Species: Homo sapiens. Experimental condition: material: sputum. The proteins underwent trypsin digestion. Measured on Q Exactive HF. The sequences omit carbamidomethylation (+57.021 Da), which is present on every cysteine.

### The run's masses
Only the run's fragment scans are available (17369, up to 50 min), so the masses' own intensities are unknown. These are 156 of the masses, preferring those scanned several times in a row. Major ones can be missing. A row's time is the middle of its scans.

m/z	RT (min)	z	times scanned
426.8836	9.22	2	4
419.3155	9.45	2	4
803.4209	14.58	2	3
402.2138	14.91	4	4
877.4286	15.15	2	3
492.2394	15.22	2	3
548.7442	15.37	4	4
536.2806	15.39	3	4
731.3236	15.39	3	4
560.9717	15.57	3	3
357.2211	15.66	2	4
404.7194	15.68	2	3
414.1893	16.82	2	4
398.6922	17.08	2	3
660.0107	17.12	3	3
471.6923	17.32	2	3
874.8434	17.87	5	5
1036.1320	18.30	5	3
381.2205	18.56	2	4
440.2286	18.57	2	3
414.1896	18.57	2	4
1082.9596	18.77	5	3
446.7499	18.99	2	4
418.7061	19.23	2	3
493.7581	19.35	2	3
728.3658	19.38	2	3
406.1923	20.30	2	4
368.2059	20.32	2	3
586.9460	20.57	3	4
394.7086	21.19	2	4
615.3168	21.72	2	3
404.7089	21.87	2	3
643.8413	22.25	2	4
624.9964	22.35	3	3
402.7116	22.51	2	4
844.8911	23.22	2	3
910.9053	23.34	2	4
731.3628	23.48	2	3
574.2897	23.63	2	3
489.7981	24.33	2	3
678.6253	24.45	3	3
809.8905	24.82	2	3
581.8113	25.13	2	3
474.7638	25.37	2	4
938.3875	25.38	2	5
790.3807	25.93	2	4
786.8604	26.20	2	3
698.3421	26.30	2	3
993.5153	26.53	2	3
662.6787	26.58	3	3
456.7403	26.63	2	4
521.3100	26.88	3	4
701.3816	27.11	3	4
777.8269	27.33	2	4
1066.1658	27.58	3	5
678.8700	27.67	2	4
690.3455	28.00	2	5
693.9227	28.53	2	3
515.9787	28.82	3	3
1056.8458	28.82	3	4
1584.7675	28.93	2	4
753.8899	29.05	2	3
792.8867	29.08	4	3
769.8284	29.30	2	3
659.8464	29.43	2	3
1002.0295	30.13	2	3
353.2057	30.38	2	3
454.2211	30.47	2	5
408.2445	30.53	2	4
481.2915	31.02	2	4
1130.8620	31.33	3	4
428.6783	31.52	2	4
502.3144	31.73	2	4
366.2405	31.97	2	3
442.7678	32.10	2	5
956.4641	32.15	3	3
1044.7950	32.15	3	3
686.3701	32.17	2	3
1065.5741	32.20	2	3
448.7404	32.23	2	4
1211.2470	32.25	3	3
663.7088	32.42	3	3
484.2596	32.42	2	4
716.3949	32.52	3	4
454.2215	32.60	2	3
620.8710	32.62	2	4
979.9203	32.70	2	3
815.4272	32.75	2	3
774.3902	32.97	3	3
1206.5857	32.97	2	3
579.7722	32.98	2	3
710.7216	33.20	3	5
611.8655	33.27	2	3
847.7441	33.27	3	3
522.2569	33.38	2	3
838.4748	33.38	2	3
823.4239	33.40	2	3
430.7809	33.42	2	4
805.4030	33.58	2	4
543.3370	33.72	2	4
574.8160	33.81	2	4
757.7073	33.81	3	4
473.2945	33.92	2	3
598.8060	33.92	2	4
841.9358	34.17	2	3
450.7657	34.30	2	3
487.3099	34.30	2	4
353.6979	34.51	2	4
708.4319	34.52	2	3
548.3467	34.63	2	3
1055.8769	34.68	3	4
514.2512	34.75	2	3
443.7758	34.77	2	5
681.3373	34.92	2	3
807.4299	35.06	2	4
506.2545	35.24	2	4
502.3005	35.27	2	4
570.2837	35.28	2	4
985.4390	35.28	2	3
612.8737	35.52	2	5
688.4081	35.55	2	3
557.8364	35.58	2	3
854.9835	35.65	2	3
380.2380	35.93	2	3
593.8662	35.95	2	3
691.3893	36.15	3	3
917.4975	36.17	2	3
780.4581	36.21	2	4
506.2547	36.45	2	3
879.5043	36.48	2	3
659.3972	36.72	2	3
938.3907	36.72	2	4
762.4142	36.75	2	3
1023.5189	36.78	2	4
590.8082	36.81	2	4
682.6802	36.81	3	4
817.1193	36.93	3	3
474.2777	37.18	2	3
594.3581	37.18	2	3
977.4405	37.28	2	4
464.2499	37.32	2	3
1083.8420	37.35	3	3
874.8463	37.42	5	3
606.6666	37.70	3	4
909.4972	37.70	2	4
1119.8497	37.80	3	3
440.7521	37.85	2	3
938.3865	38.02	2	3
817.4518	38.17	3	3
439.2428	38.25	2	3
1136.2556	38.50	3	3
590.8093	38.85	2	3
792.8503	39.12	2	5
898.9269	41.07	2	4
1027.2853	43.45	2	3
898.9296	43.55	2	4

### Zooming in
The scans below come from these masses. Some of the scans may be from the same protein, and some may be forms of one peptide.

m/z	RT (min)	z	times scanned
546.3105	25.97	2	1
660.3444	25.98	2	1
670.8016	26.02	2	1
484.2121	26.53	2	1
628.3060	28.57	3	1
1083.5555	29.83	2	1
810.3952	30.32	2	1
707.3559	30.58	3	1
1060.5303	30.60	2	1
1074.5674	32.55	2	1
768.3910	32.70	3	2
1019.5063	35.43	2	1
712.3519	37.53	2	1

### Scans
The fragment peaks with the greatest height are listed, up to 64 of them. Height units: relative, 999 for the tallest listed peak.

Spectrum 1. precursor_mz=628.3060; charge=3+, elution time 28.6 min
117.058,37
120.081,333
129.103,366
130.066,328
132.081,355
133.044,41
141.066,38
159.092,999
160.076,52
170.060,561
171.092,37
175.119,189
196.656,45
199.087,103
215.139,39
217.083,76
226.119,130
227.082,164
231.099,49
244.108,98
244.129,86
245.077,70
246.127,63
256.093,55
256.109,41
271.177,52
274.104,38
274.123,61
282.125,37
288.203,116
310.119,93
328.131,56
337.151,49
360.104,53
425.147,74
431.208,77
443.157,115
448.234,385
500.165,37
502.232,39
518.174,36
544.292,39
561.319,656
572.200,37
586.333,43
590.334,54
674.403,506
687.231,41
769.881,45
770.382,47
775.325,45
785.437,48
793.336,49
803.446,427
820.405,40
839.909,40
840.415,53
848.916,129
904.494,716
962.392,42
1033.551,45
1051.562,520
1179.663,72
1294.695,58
Potential peptides:
1. WGTDEDKFTEILCLR (0.99)
From: Annexin A3 (ANXA3, P12429)
Annotated peaks:
117.058,37 [none]
120.081,333 [imm(F)]
129.103,366 [none]
130.066,328 [none]
132.081,355 [none]
133.044,41 [imm(C(cam))]
141.066,38 [none]
159.092,999 [imm(W)]
160.076,52 [none]
170.060,561 [none]
171.092,37 [none]
175.119,189 [y1+]
196.656,45 [none]
199.087,103 [none]
215.139,39 [none]
217.083,76 [TD internal]
226.119,130 [none]
227.082,164 [none]
231.099,49 [TE internal]
244.108,98 [b2+]
244.129,86 [DK internal]
245.077,70 [DE internal]
246.127,63 [LC-CO internal]
256.093,55 [GTD-H2O internal]
256.109,41 [none]
271.177,52 [y2-NH3+]
274.104,38 [GTD internal]
274.123,61 [LC internal]
282.125,37 [none]
288.203,116 [y2+]
310.119,93 [none]
328.131,56 [none]
337.151,49 [none]
360.104,53 [DED internal]
425.147,74 [none]
431.208,77 [y3-NH3+]
443.157,115 [none]
448.234,385 [y3+]
500.165,37 [none]
502.232,39 [none]
518.174,36 [none]
544.292,39 [y4-NH3+]
561.319,656 [y4+]
572.200,37 [none]
586.333,43 [none]
590.334,54 [y9++]
674.403,506 [y5+]
687.231,41 [none]
769.881,45 [y12++]
770.382,47 [y12++ M+1]
775.325,45 [none]
785.437,48 [y6-H2O+]
793.336,49 [none]
803.446,427 [y6+]
820.405,40 [y13++]
839.909,40 [y14-H2O++]
840.415,53 [y14-H2O++ M+1]
848.916,129 [y14++]
904.494,716 [y7+]
962.392,42 [b8-NH3+]
1033.551,45 [y8-H2O+]
1051.562,520 [y8+]
1179.663,72 [y9+]
1294.695,58 [y10+]

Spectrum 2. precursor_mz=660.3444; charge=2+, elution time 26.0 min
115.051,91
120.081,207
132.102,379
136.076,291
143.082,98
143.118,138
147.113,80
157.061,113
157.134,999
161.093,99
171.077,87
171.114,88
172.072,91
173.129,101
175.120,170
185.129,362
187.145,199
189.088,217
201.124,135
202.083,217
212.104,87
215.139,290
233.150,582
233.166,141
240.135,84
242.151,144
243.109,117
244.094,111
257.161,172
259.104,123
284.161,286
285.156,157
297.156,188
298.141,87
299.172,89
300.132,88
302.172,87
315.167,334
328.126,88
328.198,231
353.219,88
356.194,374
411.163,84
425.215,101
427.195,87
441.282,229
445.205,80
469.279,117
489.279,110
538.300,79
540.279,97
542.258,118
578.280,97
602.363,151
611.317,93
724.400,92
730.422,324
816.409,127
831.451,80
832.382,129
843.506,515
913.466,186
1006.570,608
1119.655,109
Potential peptides:
1. AIGGGLSSVGGGSSTI (0.99)
From: Keratin, type II cytoskeletal 6A (KRT6A, P02538) (or a close relative), a common contaminant
Annotated peaks:
115.051,91 [none]
120.081,207 [none]
132.102,379 [y1+]
136.076,291 [none]
143.082,98 [none]
143.118,138 [none]
147.113,80 [none]
157.061,113 [none]
157.134,999 [a2+]
161.093,99 [none]
171.077,87 [none]
171.114,88 [none]
172.072,91 [GGG internal]
173.129,101 [none]
175.120,170 [none]
185.129,362 [b2+]
187.145,199 [none]
189.088,217 [none]
201.124,135 [none]
202.083,217 [GGS internal]
212.104,87 [none]
215.139,290 [y2-H2O+]
233.150,582 [y2+]
233.166,141 [none]
240.135,84 [none]
242.151,144 [b3+]
243.109,117 [none]
244.094,111 [none]
257.161,172 [none]
259.104,123 [GGGS internal]
284.161,286 [none]
285.156,157 [IGGG internal]
297.156,188 [none]
298.141,87 [none]
299.172,89 [b4+]
300.132,88 [none]
302.172,87 [y3-H2O+]
315.167,334 [GGLS internal]
328.126,88 [none]
328.198,231 [a5+]
353.219,88 [none]
356.194,374 [b5+]
411.163,84 [none]
425.215,101 [none]
427.195,87 [none]
441.282,229 [a6+]
445.205,80 [none]
469.279,117 [b6+]
489.279,110 [none]
538.300,79 [b7-H2O+]
540.279,97 [none]
542.258,118 [none]
578.280,97 [y7+]
602.363,151 [none]
611.317,93 [none]
724.400,92 [b9-H2O+]
730.422,324 [none]
816.409,127 [none]
831.451,80 [none]
832.382,129 [none]
843.506,515 [none]
913.466,186 [none]
1006.570,608 [none]
1119.655,109 [none]

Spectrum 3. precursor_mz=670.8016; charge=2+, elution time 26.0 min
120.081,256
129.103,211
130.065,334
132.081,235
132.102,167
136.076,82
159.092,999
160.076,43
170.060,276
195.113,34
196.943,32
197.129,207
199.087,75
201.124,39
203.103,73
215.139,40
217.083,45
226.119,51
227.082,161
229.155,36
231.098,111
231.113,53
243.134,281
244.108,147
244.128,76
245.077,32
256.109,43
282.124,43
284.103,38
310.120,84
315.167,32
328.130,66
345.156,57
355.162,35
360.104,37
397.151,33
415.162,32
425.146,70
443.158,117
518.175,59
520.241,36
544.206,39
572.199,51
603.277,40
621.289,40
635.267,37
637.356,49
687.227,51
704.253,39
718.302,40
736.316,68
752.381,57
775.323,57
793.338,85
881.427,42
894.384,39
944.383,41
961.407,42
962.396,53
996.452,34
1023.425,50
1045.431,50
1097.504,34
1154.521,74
Relative to scan 1, this peptide measures about 542.31 Da lighter. Shared peaks include that scan's b2+. Moved by the same mass: scan 1's y9+ to 637.36 (y5+ here), y10+ to 752.38 (y6+ here).
Potential peptides:
1. WGTDEDKFTEI (0.99)
From: Annexin A3 (ANXA3, P12429)
Annotated peaks:
120.081,256 [imm(F)]
129.103,211 [none]
130.065,334 [none]
132.081,235 [none]
132.102,167 [y1+]
136.076,82 [none]
159.092,999 [imm(W)]
160.076,43 [none]
170.060,276 [none]
195.113,34 [none]
196.943,32 [none]
197.129,207 [none]
199.087,75 [none]
201.124,39 [none]
203.103,73 [none]
215.139,40 [none]
217.083,45 [none]
226.119,51 [none]
227.082,161 [none]
229.155,36 [none]
231.098,111 [none]
231.113,53 [none]
243.134,281 [y2-H2O+]
244.108,147 [b2+]
244.128,76 [none]
245.077,32 [none]
256.109,43 [none]
282.124,43 [none]
284.103,38 [none]
310.120,84 [none]
315.167,32 [none]
328.130,66 [none]
345.156,57 [b3+]
355.162,35 [none]
360.104,37 [DED internal]
397.151,33 [none]
415.162,32 [none]
425.146,70 [none]
443.158,117 [none]
518.175,59 [none]
520.241,36 [EDKF internal]
544.206,39 [none]
572.199,51 [none]
603.277,40 [none]
621.289,40 [none]
635.267,37 [none]
637.356,49 [y5+]
687.227,51 [none]
704.253,39 [b6+]
718.302,40 [none]
736.316,68 [none]
752.381,57 [y6+]
775.323,57 [none]
793.338,85 [none]
881.427,42 [y7+]
894.384,39 [none]
944.383,41 [none]
961.407,42 [b8-H2O+]
962.396,53 [b8-NH3+]
996.452,34 [y8+]
1023.425,50 [none]
1045.431,50 [none]
1097.504,34 [y9+]
1154.521,74 [y10+]

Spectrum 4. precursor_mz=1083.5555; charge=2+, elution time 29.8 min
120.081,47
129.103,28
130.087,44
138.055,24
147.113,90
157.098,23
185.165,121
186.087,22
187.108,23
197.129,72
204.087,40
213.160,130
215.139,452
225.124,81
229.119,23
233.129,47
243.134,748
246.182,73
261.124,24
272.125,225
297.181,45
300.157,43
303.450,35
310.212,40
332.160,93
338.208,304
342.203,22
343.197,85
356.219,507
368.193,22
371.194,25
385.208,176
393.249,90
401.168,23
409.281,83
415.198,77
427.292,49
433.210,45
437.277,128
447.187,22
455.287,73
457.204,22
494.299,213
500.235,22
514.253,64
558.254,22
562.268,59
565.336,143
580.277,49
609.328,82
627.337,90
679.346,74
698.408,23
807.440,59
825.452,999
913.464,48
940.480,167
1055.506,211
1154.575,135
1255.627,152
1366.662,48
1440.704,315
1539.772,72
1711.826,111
Potential peptides:
1. EILVGDVGQTVDDPYATFVK (0.99)
From: Cofilin-1 (CFL1, P23528)
Annotated peaks:
120.081,47 [imm(F)]
129.103,28 [y1-H2O+]
130.087,44 [y1-NH3+]
138.055,24 [none]
147.113,90 [y1+]
157.098,23 [VG internal]
185.165,121 [LV-CO internal]
186.087,22 [GQ internal]
187.108,23 [none]
197.129,72 [none]
204.087,40 [none]
213.160,130 [LV internal]
215.139,452 [a2+]
225.124,81 [b2-H2O+]
229.119,23 [none]
233.129,47 [PY-CO internal]
243.134,748 [b2+]
246.182,73 [y2+]
261.124,24 [PY internal]
272.125,225 [VGD internal]
297.181,45 [none]
300.157,43 [none]
303.450,35 [none]
310.212,40 [none]
332.160,93 [PYA internal]
338.208,304 [b3-H2O+]
342.203,22 [none]
343.197,85 [none]
356.219,507 [b3+]
368.193,22 [none]
371.194,25 [VGDV internal]
385.208,176 [LVGD internal]
393.249,90 [y3+]
401.168,23 [none]
409.281,83 [none]
415.198,77 [none]
427.292,49 [a4+]
433.210,45 [PYAT internal]
437.277,128 [b4-H2O+]
447.187,22 [DPYA internal]
455.287,73 [b4+]
457.204,22 [none]
494.299,213 [y4+]
500.235,22 [none]
514.253,64 [none]
558.254,22 [none]
562.268,59 [none]
565.336,143 [y5+]
580.277,49 [PYATF internal]
609.328,82 [b6-H2O+]
627.337,90 [b6+]
679.346,74 [PYATFV internal]
698.408,23 [none]
807.440,59 [y7-H2O+]
825.452,999 [y7+]
913.464,48 [none]
940.480,167 [y8+]
1055.506,211 [y9+]
1154.575,135 [y10+]
1255.627,152 [y11+]
1366.662,48 [y12-NH3+]
1440.704,315 [y13+]
1539.772,72 [y14+]
1711.826,111 [y16+]

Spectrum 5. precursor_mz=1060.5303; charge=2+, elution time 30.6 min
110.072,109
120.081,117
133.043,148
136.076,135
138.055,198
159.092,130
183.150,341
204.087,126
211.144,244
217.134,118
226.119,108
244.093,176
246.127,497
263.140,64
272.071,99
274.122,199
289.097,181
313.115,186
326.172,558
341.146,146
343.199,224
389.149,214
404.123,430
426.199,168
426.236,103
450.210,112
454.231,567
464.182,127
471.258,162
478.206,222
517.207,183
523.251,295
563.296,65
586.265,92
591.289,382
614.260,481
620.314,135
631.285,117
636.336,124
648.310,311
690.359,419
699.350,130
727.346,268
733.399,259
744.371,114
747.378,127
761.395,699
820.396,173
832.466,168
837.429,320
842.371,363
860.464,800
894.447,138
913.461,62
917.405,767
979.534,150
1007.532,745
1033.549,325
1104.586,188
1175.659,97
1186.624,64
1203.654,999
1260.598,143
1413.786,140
Potential peptides:
1. GLPENHIVFPVPIDQCIDG (0.90)
From: Neutrophil gelatinase-associated lipocalin (LCN2, P80188)
Annotated peaks:
110.072,109 [imm(H)]
120.081,117 [imm(F)]
133.043,148 [imm(C(cam))]
136.076,135 [none]
138.055,198 [none]
159.092,130 [none]
183.150,341 [none]
204.087,126 [none]
211.144,244 [none]
217.134,118 [none]
226.119,108 [none]
244.093,176 [none]
246.127,497 [none]
263.140,64 [none]
272.071,99 [none]
274.122,199 [none]
289.097,181 [none]
313.115,186 [none]
326.172,558 [PID internal]
341.146,146 [PEN internal]
343.199,224 [none]
389.149,214 [CID internal]
404.123,430 [DQC internal]
426.199,168 [none]
426.236,103 [none]
450.210,112 [none]
454.231,567 [LPEN internal]
464.182,127 [y4+]
471.258,162 [none]
478.206,222 [PENH internal]
517.207,183 [IDQC internal]
523.251,295 [none]
563.296,65 [none]
586.265,92 [none]
591.289,382 [PENHI internal]
614.260,481 [PIDQC internal]
620.314,135 [a6+]
631.285,117 [b6-NH3+]
636.336,124 [none]
648.310,311 [b6+]
690.359,419 [PENHIV internal]
699.350,130 [none]
727.346,268 [PIDQCI internal]
733.399,259 [a7+]
744.371,114 [b7-NH3+]
747.378,127 [none]
761.395,699 [b7+]
820.396,173 [none]
832.466,168 [a8+]
837.429,320 [none]
842.371,363 [none]
860.464,800 [b8+]
894.447,138 [none]
913.461,62 [none]
917.405,767 [y8+]
979.534,150 [a9+]
1007.532,745 [b9+]
1033.549,325 [none]
1104.586,188 [b10+]
1175.659,97 [a11+]
1186.624,64 [b11-NH3+]
1203.654,999 [b11+]
1260.598,143 [y11+]
1413.786,140 [b13+]

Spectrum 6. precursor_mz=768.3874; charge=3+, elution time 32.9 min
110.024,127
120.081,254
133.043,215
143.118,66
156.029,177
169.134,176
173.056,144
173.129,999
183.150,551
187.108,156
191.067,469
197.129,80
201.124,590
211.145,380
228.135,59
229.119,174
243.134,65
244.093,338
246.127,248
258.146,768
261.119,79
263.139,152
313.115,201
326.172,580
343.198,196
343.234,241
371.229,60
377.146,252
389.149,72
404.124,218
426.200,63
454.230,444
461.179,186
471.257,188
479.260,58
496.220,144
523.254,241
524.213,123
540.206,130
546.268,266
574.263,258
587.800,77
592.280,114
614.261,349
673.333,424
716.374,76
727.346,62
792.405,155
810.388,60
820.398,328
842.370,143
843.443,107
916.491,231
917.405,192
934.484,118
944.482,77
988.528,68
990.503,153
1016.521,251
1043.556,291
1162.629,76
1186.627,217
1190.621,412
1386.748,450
Potential peptides:
1. SLGLPEN[-17.0265]HIVFPVPIDQCIDG (0.35)
From: Neutrophil gelatinase-associated lipocalin (LCN2, P80188), if the peptide is right
Annotated peaks:
110.024,127 [none]
120.081,254 [imm(F)]
133.043,215 [imm(C(cam))]
143.118,66 [none]
156.029,177 [none]
169.134,176 [none]
173.056,144 [y2-H2O+]
173.129,999 [a2+]
183.150,551 [none]
187.108,156 [none]
191.067,469 [y2+]
197.129,80 [none]
201.124,590 [b2+]
211.145,380 [none]
228.135,59 [none]
229.119,174 [none]
243.134,65 [none]
244.093,338 [none]
246.127,248 [none]
258.146,768 [b3+]
261.119,79 [none]
263.139,152 [none]
313.115,201 [none]
326.172,580 [PID internal]
343.198,196 [none]
343.234,241 [a4+]
371.229,60 [b4+]
377.146,252 [none]
389.149,72 [CID internal]
404.124,218 [DQC internal]
426.200,63 [none]
454.230,444 [PIDQ internal]
461.179,186 [PEN[-17.0265]H internal]
471.257,188 [none]
479.260,58 [none]
496.220,144 [none]
523.254,241 [none]
524.213,123 [none]
540.206,130 [none]
546.268,266 [none]
574.263,258 [PEN[-17.0265]HI internal]
587.800,77 [none]
592.280,114 [none]
614.261,349 [PIDQC internal]
673.333,424 [PEN[-17.0265]HIV internal]
716.374,76 [none]
727.346,62 [PIDQCI internal]
792.405,155 [none]
810.388,60 [none]
820.398,328 [none]
842.370,143 [none]
843.443,107 [none]
916.491,231 [a9+]
917.405,192 [y8+]
934.484,118 [none]
944.482,77 [b9+]
988.528,68 [none]
990.503,153 [none]
1016.521,251 [none]
1043.556,291 [b10+]
1162.629,76 [a11+]
1186.627,217 [none]
1190.621,412 [b11+]
1386.748,450 [b13+]

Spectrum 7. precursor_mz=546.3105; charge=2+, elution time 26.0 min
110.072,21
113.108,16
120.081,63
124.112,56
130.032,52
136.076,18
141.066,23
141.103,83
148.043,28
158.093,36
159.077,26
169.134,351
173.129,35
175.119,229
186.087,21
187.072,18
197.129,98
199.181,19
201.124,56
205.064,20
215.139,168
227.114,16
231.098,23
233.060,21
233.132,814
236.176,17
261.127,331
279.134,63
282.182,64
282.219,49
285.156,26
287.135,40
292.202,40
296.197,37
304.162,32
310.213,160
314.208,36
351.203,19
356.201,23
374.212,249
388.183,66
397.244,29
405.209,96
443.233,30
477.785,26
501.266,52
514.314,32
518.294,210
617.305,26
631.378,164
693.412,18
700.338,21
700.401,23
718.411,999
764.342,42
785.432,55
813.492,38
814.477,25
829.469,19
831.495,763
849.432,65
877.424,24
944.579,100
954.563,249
Potential peptides:
1. M[+15.9949]LISILTER (0.99)
From: Annexin A3 (ANXA3, P12429)
Annotated peaks:
110.072,21 [none]
113.108,16 [none]
120.081,63 [none]
124.112,56 [none]
130.032,52 [none]
136.076,18 [none]
141.066,23 [none]
141.103,83 [none]
148.043,28 [none]
158.093,36 [y1-NH3+]
159.077,26 [none]
169.134,351 [none]
173.129,35 [IS-CO internal]
175.119,229 [y1+]
186.087,21 [none]
187.072,18 [none]
197.129,98 [b2-CH4SO+]
199.181,19 [none]
201.124,56 [IS internal]
205.064,20 [none]
215.139,168 [LT internal]
227.114,16 [none]
231.098,23 [TE internal]
233.060,21 [none]
233.132,814 [a2+]
236.176,17 [none]
261.127,331 [b2+]
279.134,63 [none]
282.182,64 [none]
282.219,49 [none]
285.156,26 [none]
287.135,40 [y2-NH3+]
292.202,40 [none]
296.197,37 [LIS-H2O internal]
304.162,32 [y2+]
310.213,160 [b3-CH4SO+]
314.208,36 [LIS internal]
351.203,19 [none]
356.201,23 [b3-H2O+]
374.212,249 [b3+]
388.183,66 [y3-NH3+]
397.244,29 [b4-CH4SO+]
405.209,96 [y3+]
443.233,30 [b4-H2O+]
477.785,26 [none]
501.266,52 [y4-NH3+]
514.314,32 [prec-CH4SO++]
518.294,210 [y4+]
617.305,26 [none]
631.378,164 [y5+]
693.412,18 [none]
700.338,21 [none]
700.401,23 [y6-H2O+]
718.411,999 [y6+]
764.342,42 [none]
785.432,55 [none]
813.492,38 [y7-H2O+]
814.477,25 [none]
829.469,19 [none]
831.495,763 [y7+]
849.432,65 [none]
877.424,24 [none]
944.579,100 [y8+]
954.563,249 [none]

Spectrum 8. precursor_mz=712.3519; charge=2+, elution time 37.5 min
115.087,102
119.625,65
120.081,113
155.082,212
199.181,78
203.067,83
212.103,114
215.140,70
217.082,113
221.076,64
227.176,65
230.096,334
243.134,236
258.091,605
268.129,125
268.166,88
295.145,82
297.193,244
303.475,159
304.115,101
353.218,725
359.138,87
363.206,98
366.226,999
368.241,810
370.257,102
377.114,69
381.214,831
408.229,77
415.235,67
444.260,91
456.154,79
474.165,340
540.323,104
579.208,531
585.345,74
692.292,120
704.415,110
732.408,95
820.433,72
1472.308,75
Potential peptides:
1. GPGLFFILPCTDS (0.85)
From: Stomatin (STOM, P27105)
Annotated peaks:
115.087,102 [none]
119.625,65 [none]
120.081,113 [imm(F)]
155.082,212 [b2+]
199.181,78 [none]
203.067,83 [y2-H2O+]
212.103,114 [b3+]
215.140,70 [none]
217.082,113 [none]
221.076,64 [y2+]
227.176,65 [none]
230.096,334 [none]
243.134,236 [none]
258.091,605 [none]
268.129,125 [none]
268.166,88 [none]
295.145,82 [none]
297.193,244 [none]
303.475,159 [none]
304.115,101 [y3-H2O+]
353.218,725 [none]
359.138,87 [none]
363.206,98 [none]
366.226,999 [none]
368.241,810 [none]
370.257,102 [none]
377.114,69 [none]
381.214,831 [none]
408.229,77 [none]
415.235,67 [none]
444.260,91 [none]
456.154,79 [none]
474.165,340 [none]
540.323,104 [none]
579.208,531 [y5+]
585.345,74 [none]
692.292,120 [y6+]
704.415,110 [a7+]
732.408,95 [b7+]
820.433,72 [none]
1472.308,75 [none]

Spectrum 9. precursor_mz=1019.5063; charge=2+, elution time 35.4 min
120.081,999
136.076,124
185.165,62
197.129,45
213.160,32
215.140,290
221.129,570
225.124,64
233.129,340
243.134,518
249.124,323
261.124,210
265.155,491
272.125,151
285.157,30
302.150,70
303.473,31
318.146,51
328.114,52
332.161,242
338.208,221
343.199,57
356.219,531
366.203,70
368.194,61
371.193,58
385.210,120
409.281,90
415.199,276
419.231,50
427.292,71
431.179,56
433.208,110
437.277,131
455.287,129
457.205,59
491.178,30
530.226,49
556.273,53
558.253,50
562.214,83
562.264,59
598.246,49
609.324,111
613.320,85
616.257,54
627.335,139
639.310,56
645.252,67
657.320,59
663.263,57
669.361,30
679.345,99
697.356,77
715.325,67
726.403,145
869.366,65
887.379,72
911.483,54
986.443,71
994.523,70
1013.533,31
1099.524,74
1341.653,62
Relative to scan 4, this peptide measures about 128.10 Da lighter. Recurring here: scan 4's b2+, b3+, b4+ and b6+. Moved by the same mass: that scan's y3+ to 265.16 (y2+ here), y4+ to 366.20 (y3+ here), y7+ to 697.36 (y6+ here).
Potential peptides:
1. EILVGDVGQTVDDPYATFV (0.99)
From: Cofilin-1 (CFL1, P23528)
Annotated peaks:
120.081,999 [imm(F)]
136.076,124 [imm(Y)]
185.165,62 [LV-CO internal]
197.129,45 [none]
213.160,32 [LV internal]
215.140,290 [a2+]
221.129,570 [TF-CO internal]
225.124,64 [b2-H2O+]
233.129,340 [PY-CO internal]
243.134,518 [b2+]
249.124,323 [TF internal]
261.124,210 [PY internal]
265.155,491 [y2+]
272.125,151 [VGD internal]
285.157,30 [VGQ internal]
302.150,70 [none]
303.473,31 [none]
318.146,51 [none]
328.114,52 [DDP internal]
332.161,242 [PYA internal]
338.208,221 [b3-H2O+]
343.199,57 [none]
356.219,531 [b3+]
366.203,70 [y3+]
368.194,61 [none]
371.193,58 [VGDV internal]
385.210,120 [LVGD internal]
409.281,90 [none]
415.199,276 [none]
419.231,50 [y4-H2O+]
427.292,71 [a4+]
431.179,56 [TVDD internal]
433.208,110 [PYAT internal]
437.277,131 [b4-H2O+]
455.287,129 [b4+]
457.205,59 [none]
491.178,30 [DDPY internal]
530.226,49 [none]
556.273,53 [none]
558.253,50 [none]
562.214,83 [none]
562.264,59 [none]
598.246,49 [none]
609.324,111 [b6-H2O+]
613.320,85 [none]
616.257,54 [none]
627.335,139 [b6+]
639.310,56 [none]
645.252,67 [none]
657.320,59 [none]
663.263,57 [none]
669.361,30 [none]
679.345,99 [y6-H2O+]
697.356,77 [y6+]
715.325,67 [none]
726.403,145 [b7+]
869.366,65 [none]
887.379,72 [none]
911.483,54 [b9+]
986.443,71 [none]
994.523,70 [b10-H2O+]
1013.533,31 [none]
1099.524,74 [none]
1341.653,62 [b13+]

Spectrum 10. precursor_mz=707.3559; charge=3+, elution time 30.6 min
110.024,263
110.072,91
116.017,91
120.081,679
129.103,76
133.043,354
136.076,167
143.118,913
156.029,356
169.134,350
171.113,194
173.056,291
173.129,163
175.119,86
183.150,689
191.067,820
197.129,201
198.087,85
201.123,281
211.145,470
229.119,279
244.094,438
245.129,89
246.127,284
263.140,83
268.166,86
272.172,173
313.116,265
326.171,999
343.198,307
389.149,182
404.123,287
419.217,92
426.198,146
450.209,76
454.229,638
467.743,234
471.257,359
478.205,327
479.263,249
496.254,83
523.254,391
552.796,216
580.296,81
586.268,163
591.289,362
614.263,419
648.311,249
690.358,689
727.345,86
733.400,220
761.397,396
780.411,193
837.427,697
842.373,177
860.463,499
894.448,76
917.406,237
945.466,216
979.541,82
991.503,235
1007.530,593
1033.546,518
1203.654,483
The same neutral mass as scan 5, in a different charge state and at about the same time. Recurring here: that scan's b6+, b7+, b8+, b9+, b11+ and y8+.
Potential peptides:
1. GLPENHIVFPVPIDQCIDG (0.99)
From: Neutrophil gelatinase-associated lipocalin (LCN2, P80188)
Annotated peaks:
110.024,263 [none]
110.072,91 [imm(H)]
116.017,91 [none]
120.081,679 [imm(F)]
129.103,76 [none]
133.043,354 [imm(C(cam))]
136.076,167 [none]
143.118,913 [a2+]
156.029,356 [none]
169.134,350 [none]
171.113,194 [b2+]
173.056,291 [y2-H2O+]
173.129,163 [none]
175.119,86 [none]
183.150,689 [none]
191.067,820 [y2+]
197.129,201 [none]
198.087,85 [none]
201.123,281 [none]
211.145,470 [none]
229.119,279 [none]
244.094,438 [none]
245.129,89 [none]
246.127,284 [none]
263.140,83 [none]
268.166,86 [b3+]
272.172,173 [none]
313.116,265 [none]
326.171,999 [PID internal]
343.198,307 [none]
389.149,182 [CID internal]
404.123,287 [DQC internal]
419.217,92 [none]
426.198,146 [none]
450.209,76 [none]
454.229,638 [LPEN internal]
467.743,234 [none]
471.257,359 [none]
478.205,327 [PENH internal]
479.263,249 [none]
496.254,83 [none]
523.254,391 [none]
552.796,216 [b10++]
580.296,81 [none]
586.268,163 [none]
591.289,362 [PENHI internal]
614.263,419 [PIDQC internal]
648.311,249 [b6+]
690.358,689 [PENHIV internal]
727.345,86 [PIDQCI internal]
733.400,220 [a7+]
761.397,396 [b7+]
780.411,193 [none]
837.427,697 [none]
842.373,177 [none]
860.463,499 [b8+]
894.448,76 [none]
917.406,237 [y8+]
945.466,216 [none]
979.541,82 [a9+]
991.503,235 [none]
1007.530,593 [b9+]
1033.546,518 [none]
1203.654,483 [b11+]

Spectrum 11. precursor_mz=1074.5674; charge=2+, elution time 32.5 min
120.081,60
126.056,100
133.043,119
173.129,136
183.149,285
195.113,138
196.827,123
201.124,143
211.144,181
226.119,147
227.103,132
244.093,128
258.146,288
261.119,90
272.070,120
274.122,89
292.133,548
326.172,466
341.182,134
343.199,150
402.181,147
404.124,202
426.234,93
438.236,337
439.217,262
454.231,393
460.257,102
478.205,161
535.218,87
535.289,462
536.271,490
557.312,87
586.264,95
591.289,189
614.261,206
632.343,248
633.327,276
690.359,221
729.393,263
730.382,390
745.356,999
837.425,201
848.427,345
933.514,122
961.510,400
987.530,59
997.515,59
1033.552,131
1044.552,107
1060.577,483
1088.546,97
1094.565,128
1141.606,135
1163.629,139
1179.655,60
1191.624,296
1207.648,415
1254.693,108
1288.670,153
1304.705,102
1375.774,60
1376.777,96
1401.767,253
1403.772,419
Potential peptides:
1. SLGLPENHIVFPVPIDQCI (0.99)
From: Neutrophil gelatinase-associated lipocalin (LCN2, P80188)
Annotated peaks:
120.081,60 [imm(F)]
126.056,100 [none]
133.043,119 [imm(C(cam))]
173.129,136 [a2+]
183.149,285 [none]
195.113,138 [none]
196.827,123 [none]
201.124,143 [b2+]
211.144,181 [none]
226.119,147 [none]
227.103,132 [none]
244.093,128 [none]
258.146,288 [b3+]
261.119,90 [none]
272.070,120 [none]
274.122,89 [y2-H2O+]
292.133,548 [y2+]
326.172,466 [PID internal]
341.182,134 [none]
343.199,150 [none]
402.181,147 [y3-H2O+]
404.124,202 [DQC internal]
426.234,93 [none]
438.236,337 [none]
439.217,262 [none]
454.231,393 [LPEN internal]
460.257,102 [none]
478.205,161 [PENH internal]
535.218,87 [y4+]
535.289,462 [none]
536.271,490 [none]
557.312,87 [none]
586.264,95 [none]
591.289,189 [PENHI internal]
614.261,206 [PIDQC internal]
632.343,248 [none]
633.327,276 [none]
690.359,221 [PENHIV internal]
729.393,263 [none]
730.382,390 [none]
745.356,999 [y6+]
837.425,201 [none]
848.427,345 [b8+]
933.514,122 [a9+]
961.510,400 [b9+]
987.530,59 [none]
997.515,59 [none]
1033.552,131 [none]
1044.552,107 [none]
1060.577,483 [b10+]
1088.546,97 [y9+]
1094.565,128 [none]
1141.606,135 [none]
1163.629,139 [none]
1179.655,60 [a11+]
1191.624,296 [none]
1207.648,415 [b11+]
1254.693,108 [none]
1288.670,153 [none]
1304.705,102 [b12+]
1375.774,60 [a13+]
1376.777,96 [a13+ M+1]
1401.767,253 [none]
1403.772,419 [b13+]

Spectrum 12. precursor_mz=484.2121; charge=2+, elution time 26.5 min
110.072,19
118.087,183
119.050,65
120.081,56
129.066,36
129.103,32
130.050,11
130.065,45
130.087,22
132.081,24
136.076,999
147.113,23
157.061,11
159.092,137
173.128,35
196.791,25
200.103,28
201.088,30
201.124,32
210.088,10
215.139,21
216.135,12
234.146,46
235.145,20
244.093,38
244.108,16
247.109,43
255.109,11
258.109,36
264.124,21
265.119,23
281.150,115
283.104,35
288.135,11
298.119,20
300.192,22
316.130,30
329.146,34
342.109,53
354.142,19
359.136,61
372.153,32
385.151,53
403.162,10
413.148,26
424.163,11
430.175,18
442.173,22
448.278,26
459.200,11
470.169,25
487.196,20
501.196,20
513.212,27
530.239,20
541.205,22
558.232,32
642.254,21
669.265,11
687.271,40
Potential peptides:
1. WGDAGAEYV (0.99)
From: Glyceraldehyde-3-phosphate dehydrogenase (GAPDH, P04406)
Annotated peaks:
110.072,19 [none]
118.087,183 [y1+]
119.050,65 [none]
120.081,56 [none]
129.066,36 [AG internal]
129.103,32 [none]
130.050,11 [none]
130.065,45 [none]
130.087,22 [none]
132.081,24 [none]
136.076,999 [imm(Y)]
147.113,23 [none]
157.061,11 [none]
159.092,137 [imm(W)]
173.128,35 [none]
196.791,25 [none]
200.103,28 [AGA internal]
201.088,30 [AE internal]
201.124,32 [none]
210.088,10 [none]
215.139,21 [none]
216.135,12 [none]
234.146,46 [none]
235.145,20 [none]
244.093,38 [GDA internal]
244.108,16 [b2+]
247.109,43 [none]
255.109,11 [none]
258.109,36 [GAE internal]
264.124,21 [none]
265.119,23 [none]
281.150,115 [y2+]
283.104,35 [none]
288.135,11 [none]
298.119,20 [none]
300.192,22 [none]
316.130,30 [none]
329.146,34 [AGAE internal]
342.109,53 [none]
354.142,19 [none]
359.136,61 [b3+]
372.153,32 [none]
385.151,53 [none]
403.162,10 [none]
413.148,26 [none]
424.163,11 [none]
430.175,18 [b4+]
442.173,22 [none]
448.278,26 [none]
459.200,11 [a5+]
470.169,25 [none]
487.196,20 [b5+]
501.196,20 [none]
513.212,27 [none]
530.239,20 [a6+]
541.205,22 [none]
558.232,32 [b6+]
642.254,21 [none]
669.265,11 [b7-H2O+]
687.271,40 [b7+]

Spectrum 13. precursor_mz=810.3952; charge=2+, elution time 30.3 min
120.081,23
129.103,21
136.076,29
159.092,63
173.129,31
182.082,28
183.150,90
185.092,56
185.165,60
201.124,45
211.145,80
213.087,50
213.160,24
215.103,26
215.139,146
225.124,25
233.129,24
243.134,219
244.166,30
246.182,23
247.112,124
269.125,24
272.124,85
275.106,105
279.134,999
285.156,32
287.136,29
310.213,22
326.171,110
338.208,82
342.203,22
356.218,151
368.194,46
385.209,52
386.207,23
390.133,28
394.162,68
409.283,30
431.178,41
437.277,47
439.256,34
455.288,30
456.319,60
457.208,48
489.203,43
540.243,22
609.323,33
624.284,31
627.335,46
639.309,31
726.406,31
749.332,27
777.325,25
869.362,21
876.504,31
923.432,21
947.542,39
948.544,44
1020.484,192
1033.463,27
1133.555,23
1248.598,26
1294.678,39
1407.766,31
Compared with scan 9, this peptide measures about 418.22 Da lighter. The peaks in common include that scan's b2+, b3+, b4+, b6+ and b7+. Shifted by that mass: scan 9's y6+ to 279.13 (y2+ here).
Potential peptides:
1. EILVGDVGQTVDDPY (0.99)
From: Cofilin-1 (CFL1, P23528)
Annotated peaks:
120.081,23 [none]
129.103,21 [none]
136.076,29 [imm(Y)]
159.092,63 [none]
173.129,31 [TV-CO internal]
182.082,28 [y1+]
183.150,90 [none]
185.092,56 [DP-CO internal]
185.165,60 [LV-CO internal]
201.124,45 [TV internal]
211.145,80 [none]
213.087,50 [DP internal]
213.160,24 [LV internal]
215.103,26 [DV internal]
215.139,146 [a2+]
225.124,25 [b2-H2O+]
233.129,24 [none]
243.134,219 [b2+]
244.166,30 [none]
246.182,23 [none]
247.112,124 [none]
269.125,24 [GQT-H2O internal]
272.124,85 [VGD internal]
275.106,105 [none]
279.134,999 [y2+]
285.156,32 [VGQ internal]
287.136,29 [GQT internal]
310.213,22 [none]
326.171,110 [none]
338.208,82 [b3-H2O+]
342.203,22 [none]
356.218,151 [b3+]
368.194,46 [none]
385.209,52 [LVGD internal]
386.207,23 [VGQT internal]
390.133,28 [none]
394.162,68 [y3+]
409.283,30 [none]
431.178,41 [TVDD internal]
437.277,47 [b4-H2O+]
439.256,34 [none]
455.288,30 [b4+]
456.319,60 [none]
457.208,48 [none]
489.203,43 [none]
540.243,22 [none]
609.323,33 [b6-H2O+]
624.284,31 [none]
627.335,46 [b6+]
639.309,31 [none]
726.406,31 [b7+]
749.332,27 [none]
777.325,25 [none]
869.362,21 [none]
876.504,31 [none]
923.432,21 [none]
947.542,39 [none]
948.544,44 [none]
1020.484,192 [none]
1033.463,27 [none]
1133.555,23 [none]
1248.598,26 [none]
1294.678,39 [none]
1407.766,31 [none]

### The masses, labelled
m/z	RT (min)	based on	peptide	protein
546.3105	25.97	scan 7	M[+15.9949]LISILTER	ANXA3
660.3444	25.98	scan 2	AIGGGLSSVGGGSSTI	KRT6A (or a close relative), a contaminant
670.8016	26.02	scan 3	WGTDEDKFTEI	ANXA3
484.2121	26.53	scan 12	WGDAGAEYV	GAPDH
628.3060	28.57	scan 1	WGTDEDKFTEILCLR	ANXA3
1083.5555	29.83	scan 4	EILVGDVGQTVDDPYATFVK	CFL1
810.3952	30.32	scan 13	EILVGDVGQTVDDPY	CFL1
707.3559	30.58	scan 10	GLPENHIVFPVPIDQCIDG	LCN2
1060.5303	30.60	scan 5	GLPENHIVFPVPIDQCIDG	LCN2
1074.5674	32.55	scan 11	SLGLPENHIVFPVPIDQCI	LCN2
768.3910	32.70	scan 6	SLGLPEN[-17.0265]HIVFPVPIDQCIDG (only a guess)	LCN2, if the peptide is right
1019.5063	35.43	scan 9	EILVGDVGQTVDDPYATFV	CFL1
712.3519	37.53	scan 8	GPGLFFILPCTDS	STOM

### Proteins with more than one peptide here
- Scans 1, 3 and 7: 3 peptides of Annexin A3 (ANXA3, P12429). These scans cover residues 40-48 and 190-204 of its 323 residues.
- Scans 4, 9 and 13: 3 peptides of Cofilin-1 (CFL1, P23528). These scans cover residues 54-73 of its 166 residues.
- Scans 5, 10 and 11: 2 peptides of Neutrophil gelatinase-associated lipocalin (LCN2, P80188). These scans cover residues 178-198 of its 198 residues. Scan 6 may belong here too.